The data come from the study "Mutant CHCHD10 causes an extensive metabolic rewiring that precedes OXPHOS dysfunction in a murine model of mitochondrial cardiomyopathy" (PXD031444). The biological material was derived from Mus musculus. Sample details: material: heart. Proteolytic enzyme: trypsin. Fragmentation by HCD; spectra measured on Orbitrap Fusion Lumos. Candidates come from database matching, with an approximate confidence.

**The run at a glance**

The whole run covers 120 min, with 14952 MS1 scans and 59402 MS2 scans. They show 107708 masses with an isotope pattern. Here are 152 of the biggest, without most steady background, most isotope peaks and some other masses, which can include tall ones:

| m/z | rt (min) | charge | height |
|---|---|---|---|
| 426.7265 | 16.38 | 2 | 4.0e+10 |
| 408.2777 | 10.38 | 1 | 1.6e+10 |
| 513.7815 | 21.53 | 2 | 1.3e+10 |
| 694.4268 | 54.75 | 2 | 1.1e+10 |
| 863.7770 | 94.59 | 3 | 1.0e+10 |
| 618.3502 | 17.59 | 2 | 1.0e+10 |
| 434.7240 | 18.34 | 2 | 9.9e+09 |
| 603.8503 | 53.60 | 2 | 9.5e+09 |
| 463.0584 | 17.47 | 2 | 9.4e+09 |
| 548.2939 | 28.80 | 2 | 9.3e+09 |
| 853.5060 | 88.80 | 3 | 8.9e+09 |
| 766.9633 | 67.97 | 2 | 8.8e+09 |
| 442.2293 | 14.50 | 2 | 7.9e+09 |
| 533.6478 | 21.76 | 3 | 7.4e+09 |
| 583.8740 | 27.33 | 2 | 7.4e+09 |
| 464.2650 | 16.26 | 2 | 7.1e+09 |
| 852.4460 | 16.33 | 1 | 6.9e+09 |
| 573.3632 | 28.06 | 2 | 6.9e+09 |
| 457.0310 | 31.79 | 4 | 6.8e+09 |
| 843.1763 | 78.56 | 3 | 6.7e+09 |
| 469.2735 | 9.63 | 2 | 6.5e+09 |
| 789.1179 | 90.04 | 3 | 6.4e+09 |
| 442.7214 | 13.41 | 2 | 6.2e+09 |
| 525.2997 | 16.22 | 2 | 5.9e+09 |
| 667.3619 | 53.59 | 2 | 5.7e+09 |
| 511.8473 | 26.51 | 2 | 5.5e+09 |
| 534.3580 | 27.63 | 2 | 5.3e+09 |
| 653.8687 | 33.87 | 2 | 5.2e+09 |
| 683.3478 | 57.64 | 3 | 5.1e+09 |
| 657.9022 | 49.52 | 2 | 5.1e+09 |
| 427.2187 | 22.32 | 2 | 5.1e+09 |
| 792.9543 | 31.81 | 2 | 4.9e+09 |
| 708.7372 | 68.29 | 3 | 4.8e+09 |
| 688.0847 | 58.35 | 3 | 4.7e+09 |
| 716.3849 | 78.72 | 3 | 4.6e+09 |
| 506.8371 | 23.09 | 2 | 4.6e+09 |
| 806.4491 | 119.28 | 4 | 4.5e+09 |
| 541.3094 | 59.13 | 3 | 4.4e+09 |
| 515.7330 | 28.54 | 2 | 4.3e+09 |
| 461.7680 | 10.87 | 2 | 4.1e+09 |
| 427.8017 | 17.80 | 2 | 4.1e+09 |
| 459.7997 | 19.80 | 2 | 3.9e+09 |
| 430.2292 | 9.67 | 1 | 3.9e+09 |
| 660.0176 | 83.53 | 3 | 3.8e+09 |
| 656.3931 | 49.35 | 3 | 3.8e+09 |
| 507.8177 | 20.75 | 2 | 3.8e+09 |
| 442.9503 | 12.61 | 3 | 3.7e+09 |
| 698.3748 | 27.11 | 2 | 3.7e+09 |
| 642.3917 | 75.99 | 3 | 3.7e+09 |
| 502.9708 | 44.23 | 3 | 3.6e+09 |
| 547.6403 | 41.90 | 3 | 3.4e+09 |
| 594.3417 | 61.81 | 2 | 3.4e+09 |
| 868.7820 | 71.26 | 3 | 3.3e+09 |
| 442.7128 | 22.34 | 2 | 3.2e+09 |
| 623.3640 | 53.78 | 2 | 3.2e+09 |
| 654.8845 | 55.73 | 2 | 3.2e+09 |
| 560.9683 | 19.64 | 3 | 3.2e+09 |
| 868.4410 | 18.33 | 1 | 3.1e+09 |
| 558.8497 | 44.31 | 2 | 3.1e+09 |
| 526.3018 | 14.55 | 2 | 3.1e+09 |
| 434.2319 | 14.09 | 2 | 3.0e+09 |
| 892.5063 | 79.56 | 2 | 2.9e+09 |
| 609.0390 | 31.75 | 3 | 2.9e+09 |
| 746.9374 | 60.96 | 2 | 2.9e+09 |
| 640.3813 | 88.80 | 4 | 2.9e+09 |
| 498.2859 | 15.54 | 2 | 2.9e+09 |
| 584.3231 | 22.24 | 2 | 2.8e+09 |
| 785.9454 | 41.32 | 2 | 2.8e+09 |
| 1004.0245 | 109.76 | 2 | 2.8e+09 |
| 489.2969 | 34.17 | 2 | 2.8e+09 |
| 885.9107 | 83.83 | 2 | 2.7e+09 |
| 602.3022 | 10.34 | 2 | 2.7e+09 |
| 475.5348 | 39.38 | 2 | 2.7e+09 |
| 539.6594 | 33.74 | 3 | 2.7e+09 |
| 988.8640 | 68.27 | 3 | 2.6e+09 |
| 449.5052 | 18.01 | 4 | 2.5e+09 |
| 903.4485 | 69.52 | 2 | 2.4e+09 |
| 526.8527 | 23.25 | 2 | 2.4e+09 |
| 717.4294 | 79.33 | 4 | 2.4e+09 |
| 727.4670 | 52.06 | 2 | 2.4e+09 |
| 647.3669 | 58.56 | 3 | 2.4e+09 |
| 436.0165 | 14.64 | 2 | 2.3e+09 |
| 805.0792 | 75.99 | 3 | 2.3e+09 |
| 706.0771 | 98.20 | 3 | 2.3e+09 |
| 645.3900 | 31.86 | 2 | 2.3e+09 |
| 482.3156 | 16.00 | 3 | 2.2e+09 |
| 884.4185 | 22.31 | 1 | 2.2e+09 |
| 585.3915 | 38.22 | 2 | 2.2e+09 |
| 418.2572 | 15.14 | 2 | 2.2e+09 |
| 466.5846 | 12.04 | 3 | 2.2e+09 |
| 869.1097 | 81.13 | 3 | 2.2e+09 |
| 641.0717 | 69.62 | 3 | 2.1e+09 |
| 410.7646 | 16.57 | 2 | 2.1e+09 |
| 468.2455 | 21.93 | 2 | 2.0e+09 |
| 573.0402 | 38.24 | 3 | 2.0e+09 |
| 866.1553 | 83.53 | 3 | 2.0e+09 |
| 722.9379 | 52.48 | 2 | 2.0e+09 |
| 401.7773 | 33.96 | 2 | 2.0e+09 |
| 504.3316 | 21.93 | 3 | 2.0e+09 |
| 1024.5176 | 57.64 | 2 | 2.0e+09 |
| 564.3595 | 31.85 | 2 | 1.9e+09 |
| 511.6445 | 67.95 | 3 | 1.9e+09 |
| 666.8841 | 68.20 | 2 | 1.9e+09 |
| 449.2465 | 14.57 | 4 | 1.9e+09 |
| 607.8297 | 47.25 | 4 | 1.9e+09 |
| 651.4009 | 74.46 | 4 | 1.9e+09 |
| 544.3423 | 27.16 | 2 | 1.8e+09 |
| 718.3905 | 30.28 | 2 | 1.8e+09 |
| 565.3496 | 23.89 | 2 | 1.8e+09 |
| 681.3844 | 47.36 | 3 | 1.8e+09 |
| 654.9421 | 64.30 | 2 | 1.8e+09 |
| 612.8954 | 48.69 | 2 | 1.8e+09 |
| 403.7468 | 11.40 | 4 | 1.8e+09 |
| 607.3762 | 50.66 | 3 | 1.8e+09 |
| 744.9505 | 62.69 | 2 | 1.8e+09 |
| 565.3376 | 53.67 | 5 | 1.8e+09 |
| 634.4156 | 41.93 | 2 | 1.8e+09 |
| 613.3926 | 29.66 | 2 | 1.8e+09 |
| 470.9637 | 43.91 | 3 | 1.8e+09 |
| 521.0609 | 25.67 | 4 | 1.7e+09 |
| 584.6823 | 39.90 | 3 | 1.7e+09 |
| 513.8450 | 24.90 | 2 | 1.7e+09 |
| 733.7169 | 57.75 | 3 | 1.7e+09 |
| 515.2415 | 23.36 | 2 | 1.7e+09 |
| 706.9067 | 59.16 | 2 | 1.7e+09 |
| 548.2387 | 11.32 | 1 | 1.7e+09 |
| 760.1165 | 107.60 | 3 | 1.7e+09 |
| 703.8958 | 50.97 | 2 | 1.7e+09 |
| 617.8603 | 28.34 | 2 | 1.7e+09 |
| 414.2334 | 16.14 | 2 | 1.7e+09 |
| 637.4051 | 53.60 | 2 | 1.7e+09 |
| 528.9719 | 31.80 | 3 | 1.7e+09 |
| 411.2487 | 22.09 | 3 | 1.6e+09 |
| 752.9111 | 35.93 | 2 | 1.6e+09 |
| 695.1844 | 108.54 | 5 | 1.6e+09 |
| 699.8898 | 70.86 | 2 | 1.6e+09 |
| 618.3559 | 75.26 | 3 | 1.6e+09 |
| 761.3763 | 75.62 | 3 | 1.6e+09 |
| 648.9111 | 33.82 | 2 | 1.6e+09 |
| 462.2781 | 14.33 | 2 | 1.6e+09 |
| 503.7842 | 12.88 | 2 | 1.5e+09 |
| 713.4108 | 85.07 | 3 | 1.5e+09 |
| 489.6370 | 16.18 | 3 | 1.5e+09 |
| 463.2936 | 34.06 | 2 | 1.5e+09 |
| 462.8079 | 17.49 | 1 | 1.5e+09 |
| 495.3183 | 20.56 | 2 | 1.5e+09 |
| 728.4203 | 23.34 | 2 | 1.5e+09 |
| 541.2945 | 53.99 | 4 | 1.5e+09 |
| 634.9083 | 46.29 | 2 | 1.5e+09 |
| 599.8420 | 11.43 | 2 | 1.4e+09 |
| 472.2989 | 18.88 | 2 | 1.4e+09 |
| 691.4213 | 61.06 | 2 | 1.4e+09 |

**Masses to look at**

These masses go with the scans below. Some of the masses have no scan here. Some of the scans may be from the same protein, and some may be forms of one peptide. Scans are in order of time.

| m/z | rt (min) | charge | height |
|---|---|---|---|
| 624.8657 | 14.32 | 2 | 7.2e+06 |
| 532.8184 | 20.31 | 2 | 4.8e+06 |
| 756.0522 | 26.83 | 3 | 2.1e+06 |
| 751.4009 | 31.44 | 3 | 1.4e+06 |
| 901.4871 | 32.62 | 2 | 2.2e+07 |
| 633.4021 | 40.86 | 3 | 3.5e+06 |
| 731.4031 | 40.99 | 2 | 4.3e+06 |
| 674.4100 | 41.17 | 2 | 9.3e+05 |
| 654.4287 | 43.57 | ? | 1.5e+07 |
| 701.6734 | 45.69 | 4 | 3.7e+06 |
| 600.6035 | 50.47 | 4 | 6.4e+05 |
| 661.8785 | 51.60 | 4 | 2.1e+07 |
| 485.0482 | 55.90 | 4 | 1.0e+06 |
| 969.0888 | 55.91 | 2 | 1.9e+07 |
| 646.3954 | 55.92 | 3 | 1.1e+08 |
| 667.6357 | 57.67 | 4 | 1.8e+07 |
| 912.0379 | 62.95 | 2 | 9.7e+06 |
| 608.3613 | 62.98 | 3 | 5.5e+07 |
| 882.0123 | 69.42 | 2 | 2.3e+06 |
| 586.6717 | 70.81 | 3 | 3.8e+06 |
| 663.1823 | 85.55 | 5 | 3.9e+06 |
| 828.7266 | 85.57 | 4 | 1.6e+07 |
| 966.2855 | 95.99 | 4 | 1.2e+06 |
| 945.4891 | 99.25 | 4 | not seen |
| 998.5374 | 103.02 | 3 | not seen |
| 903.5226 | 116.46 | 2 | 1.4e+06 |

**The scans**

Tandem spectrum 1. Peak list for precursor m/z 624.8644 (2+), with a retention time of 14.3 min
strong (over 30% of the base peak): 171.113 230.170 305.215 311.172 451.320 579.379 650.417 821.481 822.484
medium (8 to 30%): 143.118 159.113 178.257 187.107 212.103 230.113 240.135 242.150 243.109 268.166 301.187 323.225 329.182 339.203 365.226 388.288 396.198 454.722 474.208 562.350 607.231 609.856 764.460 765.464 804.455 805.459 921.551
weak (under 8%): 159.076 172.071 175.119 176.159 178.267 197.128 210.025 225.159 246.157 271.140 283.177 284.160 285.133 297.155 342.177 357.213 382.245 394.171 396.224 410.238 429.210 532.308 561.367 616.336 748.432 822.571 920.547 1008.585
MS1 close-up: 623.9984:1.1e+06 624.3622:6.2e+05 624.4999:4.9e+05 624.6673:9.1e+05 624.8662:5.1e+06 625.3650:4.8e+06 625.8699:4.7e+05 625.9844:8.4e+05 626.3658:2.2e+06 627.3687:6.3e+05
Candidate: VAASVGNAQK(tmtpro), almost certain, 99%
From: PDZ and LIM domain protein 1 (Pdlim1, O70400)
Identified fragments:
ion	m/z
y1	451.320
y2	579.379
b4-H2O	311.172
b2	171.113
y5	821.481
y3	650.417
tag ion	305.215
b3	242.150
y2-NH3	562.350
b4	329.182
y4	764.460
a2	143.118
int AAS-H2O	212.103
int SV-CO	159.113
y5-NH3	804.455
int AAS	230.113
int SV	187.107
a4	301.187
int GNA	243.109
y2-H2O	561.367
int GN	172.071
y6	920.547
int VGN	271.140
b5-H2O	410.238
int AS	159.076
int VGNA	342.177

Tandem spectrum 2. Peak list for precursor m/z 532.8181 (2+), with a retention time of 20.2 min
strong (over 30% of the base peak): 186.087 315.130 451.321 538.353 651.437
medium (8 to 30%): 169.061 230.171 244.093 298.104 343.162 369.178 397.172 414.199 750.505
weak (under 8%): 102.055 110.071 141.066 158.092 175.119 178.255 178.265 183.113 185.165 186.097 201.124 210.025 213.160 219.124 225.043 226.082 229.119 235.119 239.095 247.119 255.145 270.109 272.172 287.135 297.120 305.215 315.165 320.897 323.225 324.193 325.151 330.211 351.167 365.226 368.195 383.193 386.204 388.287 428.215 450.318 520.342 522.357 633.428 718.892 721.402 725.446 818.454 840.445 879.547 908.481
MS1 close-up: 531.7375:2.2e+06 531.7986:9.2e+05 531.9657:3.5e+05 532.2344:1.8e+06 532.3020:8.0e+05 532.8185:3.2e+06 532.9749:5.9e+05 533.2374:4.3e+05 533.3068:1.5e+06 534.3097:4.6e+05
Candidate: ANEVISK(tmtpro), almost certain, 98%
From: T-complex protein 1 subunit theta (Cct8, P42932)
Identified fragments:
ion	m/z
y2	538.353
y3	651.437
b3	315.130
b2	186.087
y1	451.321
b3-NH3	298.104
y4	750.505
b4	414.199
b2-NH3	169.061
b4-NH3	397.172
int NE	244.093
int NEV	343.162
int IS	201.124
int EV	229.119
tag ion	305.215
a4	386.204
a3	287.135
y5	879.547
y2-H2O	520.342
int IS-H2O	183.113
imm(E)	102.055
int NEV-H2O	325.151
int VI-CO	185.165
int NE-H2O	226.082
b3-H2O	297.120
a2	158.092
y3-H2O	633.428
int VI	213.160

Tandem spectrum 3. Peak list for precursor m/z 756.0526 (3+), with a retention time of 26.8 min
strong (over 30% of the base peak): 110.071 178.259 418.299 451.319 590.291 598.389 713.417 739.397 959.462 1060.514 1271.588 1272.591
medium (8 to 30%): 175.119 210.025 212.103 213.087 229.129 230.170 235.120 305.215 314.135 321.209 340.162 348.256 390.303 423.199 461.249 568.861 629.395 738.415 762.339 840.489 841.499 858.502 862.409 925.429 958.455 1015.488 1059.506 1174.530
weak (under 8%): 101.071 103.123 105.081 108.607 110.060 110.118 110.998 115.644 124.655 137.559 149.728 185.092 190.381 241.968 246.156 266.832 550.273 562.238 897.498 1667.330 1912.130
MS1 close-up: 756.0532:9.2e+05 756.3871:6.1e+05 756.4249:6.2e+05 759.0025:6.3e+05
Candidate: (tmtpro)-LPNQTHPDTPVGDESQAR, almost certain, 99%
From: Serine--tRNA ligase, mitochondrial (Sars2, Q9JJL8)
Identified fragments:
ion	m/z
b1	418.299
imm(H)	110.071
y12	1271.588
y9 iso1	959.462
y5	590.291
y9	958.455
b5	858.502
y10	1059.506
b3	629.395
tag ion	305.215
a1	390.303
y1	175.119
y7	762.339
int PNQ	340.162
y11	1174.530
b5-H2O	840.489
y4	461.249
int PDT	314.135
y2-NH3	229.129
y2	246.156
imm(Q)	101.071

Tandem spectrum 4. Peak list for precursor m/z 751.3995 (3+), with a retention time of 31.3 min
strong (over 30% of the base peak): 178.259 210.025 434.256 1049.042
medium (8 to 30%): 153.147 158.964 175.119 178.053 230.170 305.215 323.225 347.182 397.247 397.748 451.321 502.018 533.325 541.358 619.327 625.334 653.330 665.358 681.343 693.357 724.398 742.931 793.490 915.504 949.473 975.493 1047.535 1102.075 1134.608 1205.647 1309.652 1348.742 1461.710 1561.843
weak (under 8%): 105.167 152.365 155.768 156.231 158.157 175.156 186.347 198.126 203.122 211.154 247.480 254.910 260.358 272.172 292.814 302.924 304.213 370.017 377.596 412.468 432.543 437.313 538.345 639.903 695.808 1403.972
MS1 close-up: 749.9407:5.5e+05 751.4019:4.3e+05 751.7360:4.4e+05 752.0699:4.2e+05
Candidate: (tmtpro)-EVC(cam)PSAVAPEDGEK(tmtpro)R, almost certain, 99%
From: Autophagy protein 5 (Atg5, Q99J83)
Identified fragments:
ion	m/z
b1	434.256
b3	693.357
y7	1134.608
y1	175.119
b2	533.325
tag ion	305.215
y4^2	397.247
y4	793.490
a3	665.358
y8	1205.647
y2^2	304.213

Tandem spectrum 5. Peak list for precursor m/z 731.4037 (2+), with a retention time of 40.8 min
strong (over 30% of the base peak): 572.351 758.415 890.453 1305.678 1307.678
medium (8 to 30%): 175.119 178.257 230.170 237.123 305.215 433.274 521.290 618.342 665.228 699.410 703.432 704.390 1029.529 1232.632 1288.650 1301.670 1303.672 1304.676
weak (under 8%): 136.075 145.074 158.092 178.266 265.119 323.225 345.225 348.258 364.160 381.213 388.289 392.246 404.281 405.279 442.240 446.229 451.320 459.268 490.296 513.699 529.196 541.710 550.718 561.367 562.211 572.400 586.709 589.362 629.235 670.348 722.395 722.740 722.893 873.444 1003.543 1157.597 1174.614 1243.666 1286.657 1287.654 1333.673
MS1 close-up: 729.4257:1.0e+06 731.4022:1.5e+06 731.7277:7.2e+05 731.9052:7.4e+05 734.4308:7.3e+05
Candidate: (tmtpro)-QGVDADINGLR, almost certain, 99%
From: Keratin, type I cytoskeletal 9 (KRT9, P35527, Homo sapiens) (or a close relative), a common contaminant
Identified fragments:
ion	m/z
y5	572.351
y7	758.415
b6	890.453
y1	175.119
y10	1029.529
b1	433.274
b4	704.390
tag ion	305.215
b3	589.362
b2	490.296
a1	405.279
prec-NH3^2	722.893
y8	873.444
y4	459.268
y4-NH3	442.240
y1-NH3	158.092
b9	1174.614
prec-H2O^2	722.395
y3	345.225
a3	561.367
y6-NH3	670.348
b7	1003.543

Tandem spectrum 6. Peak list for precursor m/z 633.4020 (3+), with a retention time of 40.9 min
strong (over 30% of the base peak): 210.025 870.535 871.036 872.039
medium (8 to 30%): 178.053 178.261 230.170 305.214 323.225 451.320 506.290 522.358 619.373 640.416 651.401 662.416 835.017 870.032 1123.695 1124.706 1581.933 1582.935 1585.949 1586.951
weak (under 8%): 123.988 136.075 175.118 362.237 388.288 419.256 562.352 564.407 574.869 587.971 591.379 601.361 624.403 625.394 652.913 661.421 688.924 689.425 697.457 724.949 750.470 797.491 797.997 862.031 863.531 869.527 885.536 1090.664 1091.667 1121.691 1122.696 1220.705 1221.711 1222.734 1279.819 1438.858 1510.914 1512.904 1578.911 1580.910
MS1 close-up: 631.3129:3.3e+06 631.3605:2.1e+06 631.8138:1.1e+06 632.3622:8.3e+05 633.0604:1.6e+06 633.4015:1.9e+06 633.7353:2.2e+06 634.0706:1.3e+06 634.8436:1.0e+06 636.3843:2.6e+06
Candidate: (tmtpro)-GGSLPK(tmtpro)VEAK(tmtpro), almost certain, 99%
From: Nucleophosmin (Npm1, Q61937)
Identified fragments:
ion	m/z
b4	619.373
y1	451.320
y6^2	640.416
y3	651.401
b3	506.290
tag ion	305.214
y2	522.358
y4	750.470
a4	591.379
y6	1279.819
b6^2	574.869
b4-H2O	601.361
b2	419.256
b7^2	624.403
b8^2	688.924
b1	362.237

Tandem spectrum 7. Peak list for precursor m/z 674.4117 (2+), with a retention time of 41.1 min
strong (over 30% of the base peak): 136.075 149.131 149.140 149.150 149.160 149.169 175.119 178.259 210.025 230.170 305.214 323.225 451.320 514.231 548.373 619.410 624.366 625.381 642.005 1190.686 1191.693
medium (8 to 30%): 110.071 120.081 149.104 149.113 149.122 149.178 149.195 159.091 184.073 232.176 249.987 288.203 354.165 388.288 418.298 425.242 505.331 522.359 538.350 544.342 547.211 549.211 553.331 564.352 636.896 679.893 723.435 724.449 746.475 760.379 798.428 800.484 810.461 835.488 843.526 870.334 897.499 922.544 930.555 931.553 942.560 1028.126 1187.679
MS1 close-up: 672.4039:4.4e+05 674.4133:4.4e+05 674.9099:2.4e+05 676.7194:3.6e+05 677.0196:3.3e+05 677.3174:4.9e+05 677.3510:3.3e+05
Candidate: (tmtpro)-TFAVSSK(tmtpro), almost certain, 99%
From: Charged multivesicular body protein 2b (Chmp2b, Q8BJF9)
Identified fragments:
ion	m/z
y1	451.320
tag ion	305.214
b3	624.366
y3	625.381
b4	723.435
y2	538.350
y6	942.560
b6	897.499
b5	810.461
b2	553.331
y4	724.449
imm(F)	120.081

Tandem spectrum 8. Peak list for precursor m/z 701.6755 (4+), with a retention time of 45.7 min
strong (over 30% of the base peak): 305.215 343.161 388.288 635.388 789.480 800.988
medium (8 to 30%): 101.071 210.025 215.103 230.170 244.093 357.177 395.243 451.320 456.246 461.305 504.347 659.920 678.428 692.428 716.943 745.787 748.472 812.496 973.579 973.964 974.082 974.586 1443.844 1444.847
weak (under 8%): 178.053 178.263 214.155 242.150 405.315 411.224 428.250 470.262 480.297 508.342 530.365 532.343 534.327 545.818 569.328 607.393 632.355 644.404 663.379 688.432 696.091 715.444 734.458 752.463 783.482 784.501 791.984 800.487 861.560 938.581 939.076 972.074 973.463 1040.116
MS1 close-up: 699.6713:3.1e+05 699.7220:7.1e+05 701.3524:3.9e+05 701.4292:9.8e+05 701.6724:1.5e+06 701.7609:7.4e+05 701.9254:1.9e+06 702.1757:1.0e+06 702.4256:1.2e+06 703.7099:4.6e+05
Candidate: VDQIIMAK(tmtpro)PAGGPK(tmtpro)PPSGK(tmtpro), almost certain, 99%
From: T-complex protein 1 subunit theta (Cct8, P42932)
Identified fragments:
ion	m/z
y11^2	800.988
y5	789.480
b3	343.161
int MAK(tmtpro)	635.388
tag ion	305.215
int PAGGPK(tmtpro)	812.496
int IMAK(tmtpro)	748.472
int AK(tmtpro)	504.347
b4	456.246
y9^2	716.943
int DQ	244.093
int DQI	357.177
y1	451.320
y4	692.428
y14^3	745.787
imm(Q)	101.071
b2	215.103
y5^2	395.243
y12^3	678.428
y7^2	659.920
y10^2	752.463
y8^2	688.432
a4	428.250
int GGPK(tmtpro)	644.404
int DQII	470.262
y15^3	783.482
int QI-CO	214.155
y11^3	534.327
b5	569.328
y2	508.342
y11-H2O^2	791.984
int QI	242.150
int K(tmtpro)P	530.365

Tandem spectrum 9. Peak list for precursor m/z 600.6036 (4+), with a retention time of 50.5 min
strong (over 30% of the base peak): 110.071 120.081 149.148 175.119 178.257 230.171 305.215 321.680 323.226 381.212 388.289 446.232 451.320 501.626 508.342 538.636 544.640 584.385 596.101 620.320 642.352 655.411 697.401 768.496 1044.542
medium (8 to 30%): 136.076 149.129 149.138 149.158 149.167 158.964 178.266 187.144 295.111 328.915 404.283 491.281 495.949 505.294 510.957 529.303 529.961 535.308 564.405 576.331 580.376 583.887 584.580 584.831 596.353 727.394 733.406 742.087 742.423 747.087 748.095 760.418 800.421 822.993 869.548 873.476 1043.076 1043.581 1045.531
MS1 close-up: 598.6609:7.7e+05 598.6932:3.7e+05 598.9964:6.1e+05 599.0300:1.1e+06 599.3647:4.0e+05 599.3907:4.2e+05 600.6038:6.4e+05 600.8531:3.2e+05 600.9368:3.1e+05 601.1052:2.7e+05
Candidate: (tmtpro)-ADELNNK(tmtpro)HTIFGK(tmtpro), almost certain, 99%
From: Spliceosome-associated protein CWC27 homolog (Cwc27, Q3TKY6)
Identified fragments:
ion	m/z
y3	655.411
b7^2	697.401
y1	451.320
imm(H)	110.071
y2	508.342
tag ion	305.215
imm(F)	120.081
y4	768.496
b3	620.320
prec-H2O^4	596.101
b9^3	544.640
prec-NH3^4	596.353
y5	869.548
b2	491.281
b8^3	510.957
b4	733.406

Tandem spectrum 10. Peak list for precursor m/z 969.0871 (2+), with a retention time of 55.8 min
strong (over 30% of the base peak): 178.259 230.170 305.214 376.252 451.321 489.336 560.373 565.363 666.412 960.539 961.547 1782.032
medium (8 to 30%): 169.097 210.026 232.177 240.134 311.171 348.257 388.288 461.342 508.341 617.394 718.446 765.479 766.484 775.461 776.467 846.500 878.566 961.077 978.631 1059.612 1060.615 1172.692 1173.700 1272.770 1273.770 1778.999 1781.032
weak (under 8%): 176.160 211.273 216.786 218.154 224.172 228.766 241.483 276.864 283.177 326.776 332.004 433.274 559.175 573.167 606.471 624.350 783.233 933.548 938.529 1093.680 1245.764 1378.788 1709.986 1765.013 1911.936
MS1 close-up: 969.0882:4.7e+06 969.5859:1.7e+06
Candidate: (tmtpro)-AIAGTGANVIVTGGK(tmtpro), almost certain, 99%
From: T-complex protein 1 subunit theta (Cct8, P42932)
Identified fragments:
ion	m/z
b1	376.252
b2	489.336
y4	666.412
b3	560.373
y3	565.363
y1	451.321
tag ion	305.214
b8	960.539
y5	765.479
a1	348.257
y6	878.566
y2	508.341
b9	1059.612
b5	718.446
b7	846.500
b6	775.461
b10	1172.692
a2	461.342
b4	617.394

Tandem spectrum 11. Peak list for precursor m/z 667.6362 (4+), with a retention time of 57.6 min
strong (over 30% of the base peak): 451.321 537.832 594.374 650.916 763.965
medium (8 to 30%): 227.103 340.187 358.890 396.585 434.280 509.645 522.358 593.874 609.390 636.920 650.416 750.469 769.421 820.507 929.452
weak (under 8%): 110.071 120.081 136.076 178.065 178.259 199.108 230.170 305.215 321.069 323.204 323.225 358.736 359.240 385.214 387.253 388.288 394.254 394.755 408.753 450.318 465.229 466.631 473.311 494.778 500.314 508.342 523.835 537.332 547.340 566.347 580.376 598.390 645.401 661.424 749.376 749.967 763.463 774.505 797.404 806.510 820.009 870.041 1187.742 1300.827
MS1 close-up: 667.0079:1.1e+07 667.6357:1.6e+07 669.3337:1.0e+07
Candidate: (tmtpro)-K(tmtpro)AHEILPELVC(cam)C(cam)SAK(tmtpro), almost certain, 99%
From: T-complex protein 1 subunit theta (Cct8, P42932)
Identified fragments:
ion	m/z
b6^2	650.916
b8^2	763.965
b5^2	594.374
y1	451.321
b4^2	537.832
y3	609.390
b9^2	820.507
y2	522.358
y4	769.421
b8^3	509.645
int LPE	340.187
y5	929.452
b5^3	396.585
b6^3	434.280
int PE	227.103
b4^3	358.890
b3^2	473.311
b9^3	547.340
b10^2	870.041
tag ion	305.215
b6	1300.827
y5^2	465.229
int C(cam)C(cam)	321.069
b7^3	466.631
int PE-CO	199.108
imm(H)	110.071
y4^2	385.214
b5	1187.742

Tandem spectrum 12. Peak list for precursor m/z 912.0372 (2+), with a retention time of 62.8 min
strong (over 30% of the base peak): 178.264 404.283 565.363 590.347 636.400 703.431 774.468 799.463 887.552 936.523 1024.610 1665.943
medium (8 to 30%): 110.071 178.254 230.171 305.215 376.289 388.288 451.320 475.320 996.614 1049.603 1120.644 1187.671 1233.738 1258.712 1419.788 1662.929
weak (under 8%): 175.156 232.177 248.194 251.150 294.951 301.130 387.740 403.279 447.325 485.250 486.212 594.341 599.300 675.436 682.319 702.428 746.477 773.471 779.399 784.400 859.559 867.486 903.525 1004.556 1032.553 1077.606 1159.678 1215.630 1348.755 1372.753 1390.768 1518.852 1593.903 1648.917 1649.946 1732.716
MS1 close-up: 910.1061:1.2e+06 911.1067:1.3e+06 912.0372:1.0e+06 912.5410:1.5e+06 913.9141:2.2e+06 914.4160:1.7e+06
Candidate: (tmtpro)-VADIALHYANK(tmtpro), almost certain, 99%
From: T-complex protein 1 subunit theta (Cct8, P42932)
Identified fragments:
ion	m/z
b3	590.347
b5	774.468
b6	887.552
y4	799.463
y5	936.523
y3	636.400
b1	404.283
b4	703.431
b7	1024.610
y2	565.363
tag ion	305.215
y1	451.320
b8	1187.671
a1	376.289
y6	1049.603
y7	1120.644
a7	996.614
y8	1233.738
b2	475.320
y10	1419.788
imm(H)	110.071
b9	1258.712
b10	1372.753
prec-NH3^2	903.525
int HY	301.130
a8	1159.678
a6	859.559
a4	675.436
a5	746.477
int HYAN	486.212
b8^2	594.341
int ALHY	485.250
int LH	251.150
y9	1348.755
a2	447.325

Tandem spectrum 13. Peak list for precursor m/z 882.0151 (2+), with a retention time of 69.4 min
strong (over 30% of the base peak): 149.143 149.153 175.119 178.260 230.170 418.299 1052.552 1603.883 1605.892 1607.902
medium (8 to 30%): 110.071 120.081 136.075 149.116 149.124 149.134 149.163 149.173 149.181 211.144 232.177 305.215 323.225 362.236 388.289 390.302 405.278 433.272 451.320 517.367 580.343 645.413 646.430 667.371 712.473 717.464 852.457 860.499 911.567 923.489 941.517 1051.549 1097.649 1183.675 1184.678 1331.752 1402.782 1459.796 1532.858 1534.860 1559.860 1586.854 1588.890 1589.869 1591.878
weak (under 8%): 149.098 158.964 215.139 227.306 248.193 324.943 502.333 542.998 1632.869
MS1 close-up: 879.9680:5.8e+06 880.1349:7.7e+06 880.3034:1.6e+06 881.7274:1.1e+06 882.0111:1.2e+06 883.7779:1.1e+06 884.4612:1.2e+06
Candidate: (tmtpro)-GAFSGQAQPLLTLR, almost certain, 99%
From: TBC1 domain family member 5 (Tbc1d5, Q80XQ2)
Identified fragments:
ion	m/z
y1	175.119
b8 iso1	1052.552
tag ion	305.215
y6	712.473
b8	1051.549
b1	362.236
b2	433.272
b3	580.343
b6	852.457
b13	1588.890
imm(F)	120.081
a2	405.278
b4	667.371
b7	923.489
y8	911.567
y11	1183.675
y4	502.333

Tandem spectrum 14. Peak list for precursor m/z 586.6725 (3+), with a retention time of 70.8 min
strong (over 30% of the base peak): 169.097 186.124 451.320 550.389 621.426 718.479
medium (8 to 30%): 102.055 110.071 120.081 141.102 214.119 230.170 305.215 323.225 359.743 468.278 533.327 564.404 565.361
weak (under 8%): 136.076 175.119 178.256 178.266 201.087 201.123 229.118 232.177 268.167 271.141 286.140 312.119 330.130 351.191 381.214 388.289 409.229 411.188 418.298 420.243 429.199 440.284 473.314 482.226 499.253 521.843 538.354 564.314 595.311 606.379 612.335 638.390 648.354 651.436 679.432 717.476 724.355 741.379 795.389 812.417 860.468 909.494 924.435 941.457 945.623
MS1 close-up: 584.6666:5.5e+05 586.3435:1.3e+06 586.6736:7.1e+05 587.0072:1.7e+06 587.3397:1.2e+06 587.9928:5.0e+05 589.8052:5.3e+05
Candidate: NVGLDIEAEVPAVK(tmtpro), almost certain, 99%
From: T-complex protein 1 subunit theta (Cct8, P42932)
Identified fragments:
ion	m/z
y1	451.320
y4	718.479
y2	550.389
int PA	169.097
y3	621.426
a2	186.124
y4^2	359.743
int PA-CO	141.102
b2	214.119
tag ion	305.215
imm(E)	102.055
int VPA	268.167
b5	499.253
b9	941.457
int EA	201.087
int GLD	286.140
int LD-CO	201.123
b8-NH3	795.389
b3	271.141
int EAE	330.130
b6	612.335
b7-NH3	724.355
b7	741.379
b6-NH3	595.311
b8	812.417
b9-NH3	924.435
int EAE-H2O	312.119
int LD	229.118
b5-NH3	482.226
int DIEA	429.199

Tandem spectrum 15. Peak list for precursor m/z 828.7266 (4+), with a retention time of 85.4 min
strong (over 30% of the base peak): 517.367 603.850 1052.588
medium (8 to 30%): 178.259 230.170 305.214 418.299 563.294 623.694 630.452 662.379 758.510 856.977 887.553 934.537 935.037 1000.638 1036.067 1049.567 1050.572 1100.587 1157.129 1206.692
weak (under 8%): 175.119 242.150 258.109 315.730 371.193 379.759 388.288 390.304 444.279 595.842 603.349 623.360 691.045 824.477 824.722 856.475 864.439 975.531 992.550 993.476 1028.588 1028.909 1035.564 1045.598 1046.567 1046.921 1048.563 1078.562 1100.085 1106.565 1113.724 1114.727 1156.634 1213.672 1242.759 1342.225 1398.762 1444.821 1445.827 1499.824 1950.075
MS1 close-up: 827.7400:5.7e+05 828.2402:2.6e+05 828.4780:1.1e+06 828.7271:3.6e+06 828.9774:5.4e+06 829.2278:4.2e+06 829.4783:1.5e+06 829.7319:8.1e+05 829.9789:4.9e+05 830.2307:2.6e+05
Candidate: (tmtpro)-LVLQEILESDGK(tmtpro)GDPNK(tmtpro)PSGFR, almost certain, 99%
From: PDZ and LIM domain protein 1 (Pdlim1, O70400)
Identified fragments:
ion	m/z
y8^2	603.850
b2	517.367
b1	418.299
y8	1206.692
b5	887.553
b3	630.452
b4	758.510
y5	563.294
y12^2 iso1	935.037
y12^3 iso1	623.694
b6	1000.638
tag ion	305.214
int DGK(tmtpro)G	662.379
y12^2	934.537
y14^2 iso1	1036.067
y1	175.119
y12^3	623.360
a1	390.304
int QE	258.109
b10 iso1	1445.827
y14^2	1035.564
prec-NH3^4 iso1	824.722
b8	1242.759
y16^2	1156.634
int LQ	242.150
b7 iso1	1114.727
b10	1444.821
prec-NH3^4	824.477
b7	1113.724
int LQE	371.193
y15^2	1100.085

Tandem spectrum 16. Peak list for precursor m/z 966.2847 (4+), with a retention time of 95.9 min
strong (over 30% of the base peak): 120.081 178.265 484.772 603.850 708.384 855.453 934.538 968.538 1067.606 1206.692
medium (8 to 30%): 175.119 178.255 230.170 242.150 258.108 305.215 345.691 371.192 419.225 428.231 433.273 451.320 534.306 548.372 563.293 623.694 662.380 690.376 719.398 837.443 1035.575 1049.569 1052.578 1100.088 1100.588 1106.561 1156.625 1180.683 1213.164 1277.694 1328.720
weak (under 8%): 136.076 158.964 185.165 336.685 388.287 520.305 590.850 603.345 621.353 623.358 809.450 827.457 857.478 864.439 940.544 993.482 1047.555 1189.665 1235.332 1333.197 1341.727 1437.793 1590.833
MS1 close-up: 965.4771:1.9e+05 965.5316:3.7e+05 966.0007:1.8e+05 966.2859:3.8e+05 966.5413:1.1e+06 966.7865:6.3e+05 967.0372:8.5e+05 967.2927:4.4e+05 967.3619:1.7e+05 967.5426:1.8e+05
Against scan 15, this peptide measures about 550.23 Da heavier. Shared peaks include scan 15's y5, y8, y8^2, y12^2, y12^3, y14^2, y15^2 and y16^2. Shifted by that mass: scan 15's b1 to 968.538 (b6 here), b2 to 1067.606 (b7 here), b3 to 1180.683 (b8 here), b5 to 1437.793 (b10 here).
Candidate: (tmtpro)-QSTSFLVLQEILESDGK(tmtpro)GDPNK(tmtpro)PSGFR, almost certain, 99%
From: PDZ and LIM domain protein 1 (Pdlim1, O70400)
Identified fragments:
ion	m/z
y8^2	603.850
b5	855.453
b6	968.538
y8	1206.692
b7	1067.606
b4	708.384
imm(F)	120.081
y12^2	934.538
y5	563.293
b4-H2O	690.376
y18^2	1277.694
int DGK(tmtpro)G	662.380
y16^2	1156.625
y15^2 iso1	1100.588
y14^2	1035.575
tag ion	305.215
y17^2	1213.164
b1	433.273
b8	1180.683
int LQE	371.192
int LQ	242.150
b5-H2O	837.443
y15^2	1100.088
y1	175.119
int QE	258.108
b19^2	1328.720
a5	827.457
a6	940.544
b3-H2O	603.345
b3	621.353
y19-NH3^2	1333.197
y12^3	623.358
b10	1437.793
b2	520.305
y19^2	1341.727
y8-NH3	1189.665

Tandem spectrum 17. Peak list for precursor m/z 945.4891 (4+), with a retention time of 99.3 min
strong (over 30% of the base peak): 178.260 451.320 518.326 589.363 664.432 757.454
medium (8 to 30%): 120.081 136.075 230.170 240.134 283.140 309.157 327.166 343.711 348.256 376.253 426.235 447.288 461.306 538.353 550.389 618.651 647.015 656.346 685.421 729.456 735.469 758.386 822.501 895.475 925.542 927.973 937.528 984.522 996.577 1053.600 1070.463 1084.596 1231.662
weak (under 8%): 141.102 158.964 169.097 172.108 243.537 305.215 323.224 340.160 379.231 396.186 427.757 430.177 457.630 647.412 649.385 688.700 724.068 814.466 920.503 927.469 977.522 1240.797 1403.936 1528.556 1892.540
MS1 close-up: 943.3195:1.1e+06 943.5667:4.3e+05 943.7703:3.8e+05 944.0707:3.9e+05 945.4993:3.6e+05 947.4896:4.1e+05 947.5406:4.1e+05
Candidate: (tmtpro)-AAAAPAPAAGP(ox)GQMSFTFASPTQVFFDSANVK(tmtpro), about even, 60%; or (tmtpro)-AAAAPAPAAGPGQM(ox)SFTFASPTQVFFDSANVK(tmtpro), less likely, 35%
From: ATP synthase F(1) complex subunit delta, mitochondrial (Atp5f1d, Q9D3D9)
Identified fragments, assuming the first:
ion	m/z
b4	589.363
y1	451.320
b6	757.454
b3	518.326
y3	664.432
y2	550.389
y6	937.528
b10	1053.600
imm(F)	120.081
b8	925.542
int PTQ	327.166
b9	996.577
b2	447.288
y5	822.501
y7	1084.596
int AAP	240.134
y8	1231.662
y4	735.469
int PTQ-H2O	309.157
b1	376.253
int PTQV	426.235
a6	729.456
a1	348.256
tag ion	305.215
int P(ox)GQM	430.177
y6-NH3	920.503
int AP	169.097
int AP-CO	141.102

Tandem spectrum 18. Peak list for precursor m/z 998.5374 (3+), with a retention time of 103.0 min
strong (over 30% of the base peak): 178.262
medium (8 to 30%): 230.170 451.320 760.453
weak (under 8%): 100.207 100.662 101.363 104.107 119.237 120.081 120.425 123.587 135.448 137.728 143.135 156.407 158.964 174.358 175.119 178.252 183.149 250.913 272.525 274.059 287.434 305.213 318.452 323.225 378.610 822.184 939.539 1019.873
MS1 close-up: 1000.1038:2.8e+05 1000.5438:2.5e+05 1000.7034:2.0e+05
Candidate: none found

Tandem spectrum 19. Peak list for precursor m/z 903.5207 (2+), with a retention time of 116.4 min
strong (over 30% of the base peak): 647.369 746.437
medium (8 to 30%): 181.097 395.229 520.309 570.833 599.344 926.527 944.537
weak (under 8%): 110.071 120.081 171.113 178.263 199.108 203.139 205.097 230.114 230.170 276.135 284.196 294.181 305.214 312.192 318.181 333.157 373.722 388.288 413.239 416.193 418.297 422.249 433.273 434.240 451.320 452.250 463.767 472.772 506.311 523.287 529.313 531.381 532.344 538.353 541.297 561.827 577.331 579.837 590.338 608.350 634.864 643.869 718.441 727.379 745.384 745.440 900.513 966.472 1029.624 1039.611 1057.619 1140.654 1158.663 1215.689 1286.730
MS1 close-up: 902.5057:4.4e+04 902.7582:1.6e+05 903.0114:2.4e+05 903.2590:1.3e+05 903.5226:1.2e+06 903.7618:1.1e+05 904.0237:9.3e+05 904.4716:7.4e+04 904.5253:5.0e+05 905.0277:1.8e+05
Candidate: (tmtpro)-QVDVPTLTGAFGILA, almost certain, 99%
From: ATP synthase F(1) complex subunit delta, mitochondrial (Atp5f1d, Q9D3D9)
Identified fragments:
ion	m/z
b4	746.437
b3	647.369
b6	944.537
y5	520.309
b6-H2O	926.527
int PT-H2O	181.097
b7	1057.619
imm(F)	120.081
b1	433.273
int PT	199.108
a4	718.441
b2	532.344
int PTL-H2O	294.181
y2	203.139
int PTLTGA	541.297
b10	1286.730
tag ion	305.214
b8-H2O	1140.654
b8	1158.663
int PTLT	413.239
int FGI	318.181
b7-H2O	1039.611
int GAF	276.135
int GI	171.113
b9	1215.689
int TGA	230.114
int FG	205.097
int PTL	312.192
int GAFG	333.157
a7	1029.624
int GIL	284.196

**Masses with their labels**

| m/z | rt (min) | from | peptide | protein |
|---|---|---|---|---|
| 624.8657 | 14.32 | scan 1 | VAASVGNAQK(tmtpro) | Pdlim1 |
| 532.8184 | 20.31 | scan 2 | ANEVISK(tmtpro) | Cct8 |
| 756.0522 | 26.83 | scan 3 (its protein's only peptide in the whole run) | (tmtpro)-LPNQTHPDTPVGDESQAR | Sars2 (rests on one peptide) |
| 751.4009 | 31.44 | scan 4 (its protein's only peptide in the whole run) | (tmtpro)-EVC(cam)PSAVAPEDGEK(tmtpro)R | Atg5 (rests on one peptide) |
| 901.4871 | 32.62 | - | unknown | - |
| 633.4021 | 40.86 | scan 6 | (tmtpro)-GGSLPK(tmtpro)VEAK(tmtpro) | Npm1 |
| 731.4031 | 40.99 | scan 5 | (tmtpro)-QGVDADINGLR | KRT9 of Homo sapiens (or a close relative), a contaminant |
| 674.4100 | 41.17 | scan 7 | (tmtpro)-TFAVSSK(tmtpro) | Chmp2b |
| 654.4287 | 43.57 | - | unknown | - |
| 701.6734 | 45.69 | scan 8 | VDQIIMAK(tmtpro)PAGGPK(tmtpro)PPSGK(tmtpro) | Cct8 |
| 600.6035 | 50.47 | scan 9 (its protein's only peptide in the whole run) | (tmtpro)-ADELNNK(tmtpro)HTIFGK(tmtpro) | Cwc27 (rests on one peptide) |
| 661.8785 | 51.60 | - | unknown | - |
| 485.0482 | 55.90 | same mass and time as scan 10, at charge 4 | (tmtpro)-AIAGTGANVIVTGGK(tmtpro) | Cct8 |
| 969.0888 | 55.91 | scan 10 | (tmtpro)-AIAGTGANVIVTGGK(tmtpro) | Cct8 |
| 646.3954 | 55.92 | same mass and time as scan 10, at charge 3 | (tmtpro)-AIAGTGANVIVTGGK(tmtpro) | Cct8 |
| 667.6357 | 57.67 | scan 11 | (tmtpro)-K(tmtpro)AHEILPELVC(cam)C(cam)SAK(tmtpro) | Cct8 |
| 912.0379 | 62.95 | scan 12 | (tmtpro)-VADIALHYANK(tmtpro) | Cct8 |
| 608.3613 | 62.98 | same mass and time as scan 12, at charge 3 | (tmtpro)-VADIALHYANK(tmtpro) | Cct8 |
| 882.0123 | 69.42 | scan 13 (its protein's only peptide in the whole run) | (tmtpro)-GAFSGQAQPLLTLR | Tbc1d5 (rests on one peptide) |
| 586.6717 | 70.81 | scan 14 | NVGLDIEAEVPAVK(tmtpro) | Cct8 |
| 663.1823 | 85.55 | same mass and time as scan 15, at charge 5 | (tmtpro)-LVLQEILESDGK(tmtpro)GDPNK(tmtpro)PSGFR | Pdlim1 |
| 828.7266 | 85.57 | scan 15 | (tmtpro)-LVLQEILESDGK(tmtpro)GDPNK(tmtpro)PSGFR | Pdlim1 |
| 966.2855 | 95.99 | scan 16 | (tmtpro)-QSTSFLVLQEILESDGK(tmtpro)GDPNK(tmtpro)PSGFR | Pdlim1 |
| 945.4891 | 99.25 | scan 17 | (tmtpro)-AAAAPAPAAGP(ox)GQMSFTFASPTQVFFDSANVK(tmtpro) (site uncertain) | Atp5f1d |
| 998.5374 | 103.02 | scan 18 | unknown | - |
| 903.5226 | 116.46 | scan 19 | (tmtpro)-QVDVPTLTGAFGILA | Atp5f1d |

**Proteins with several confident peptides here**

- Scans 1, 15 and 16: 3 peptides of PDZ and LIM domain protein 1 (Pdlim1, O70400). These scans cover residues 210-236 and 245-254 of its 327 residues.
- Scans 2, 8, 10, 11, 12 and 14: 6 peptides of T-complex protein 1 subunit theta (Cct8, P42932). These scans cover residues 138-152, 282-307, 460-466, 477-490 and 521-539 of its 548 residues.
- Scans 17 and 19: 2 peptides of ATP synthase F(1) complex subunit delta, mitochondrial (Atp5f1d, Q9D3D9). These scans cover residues 25-71 of its 168 residues.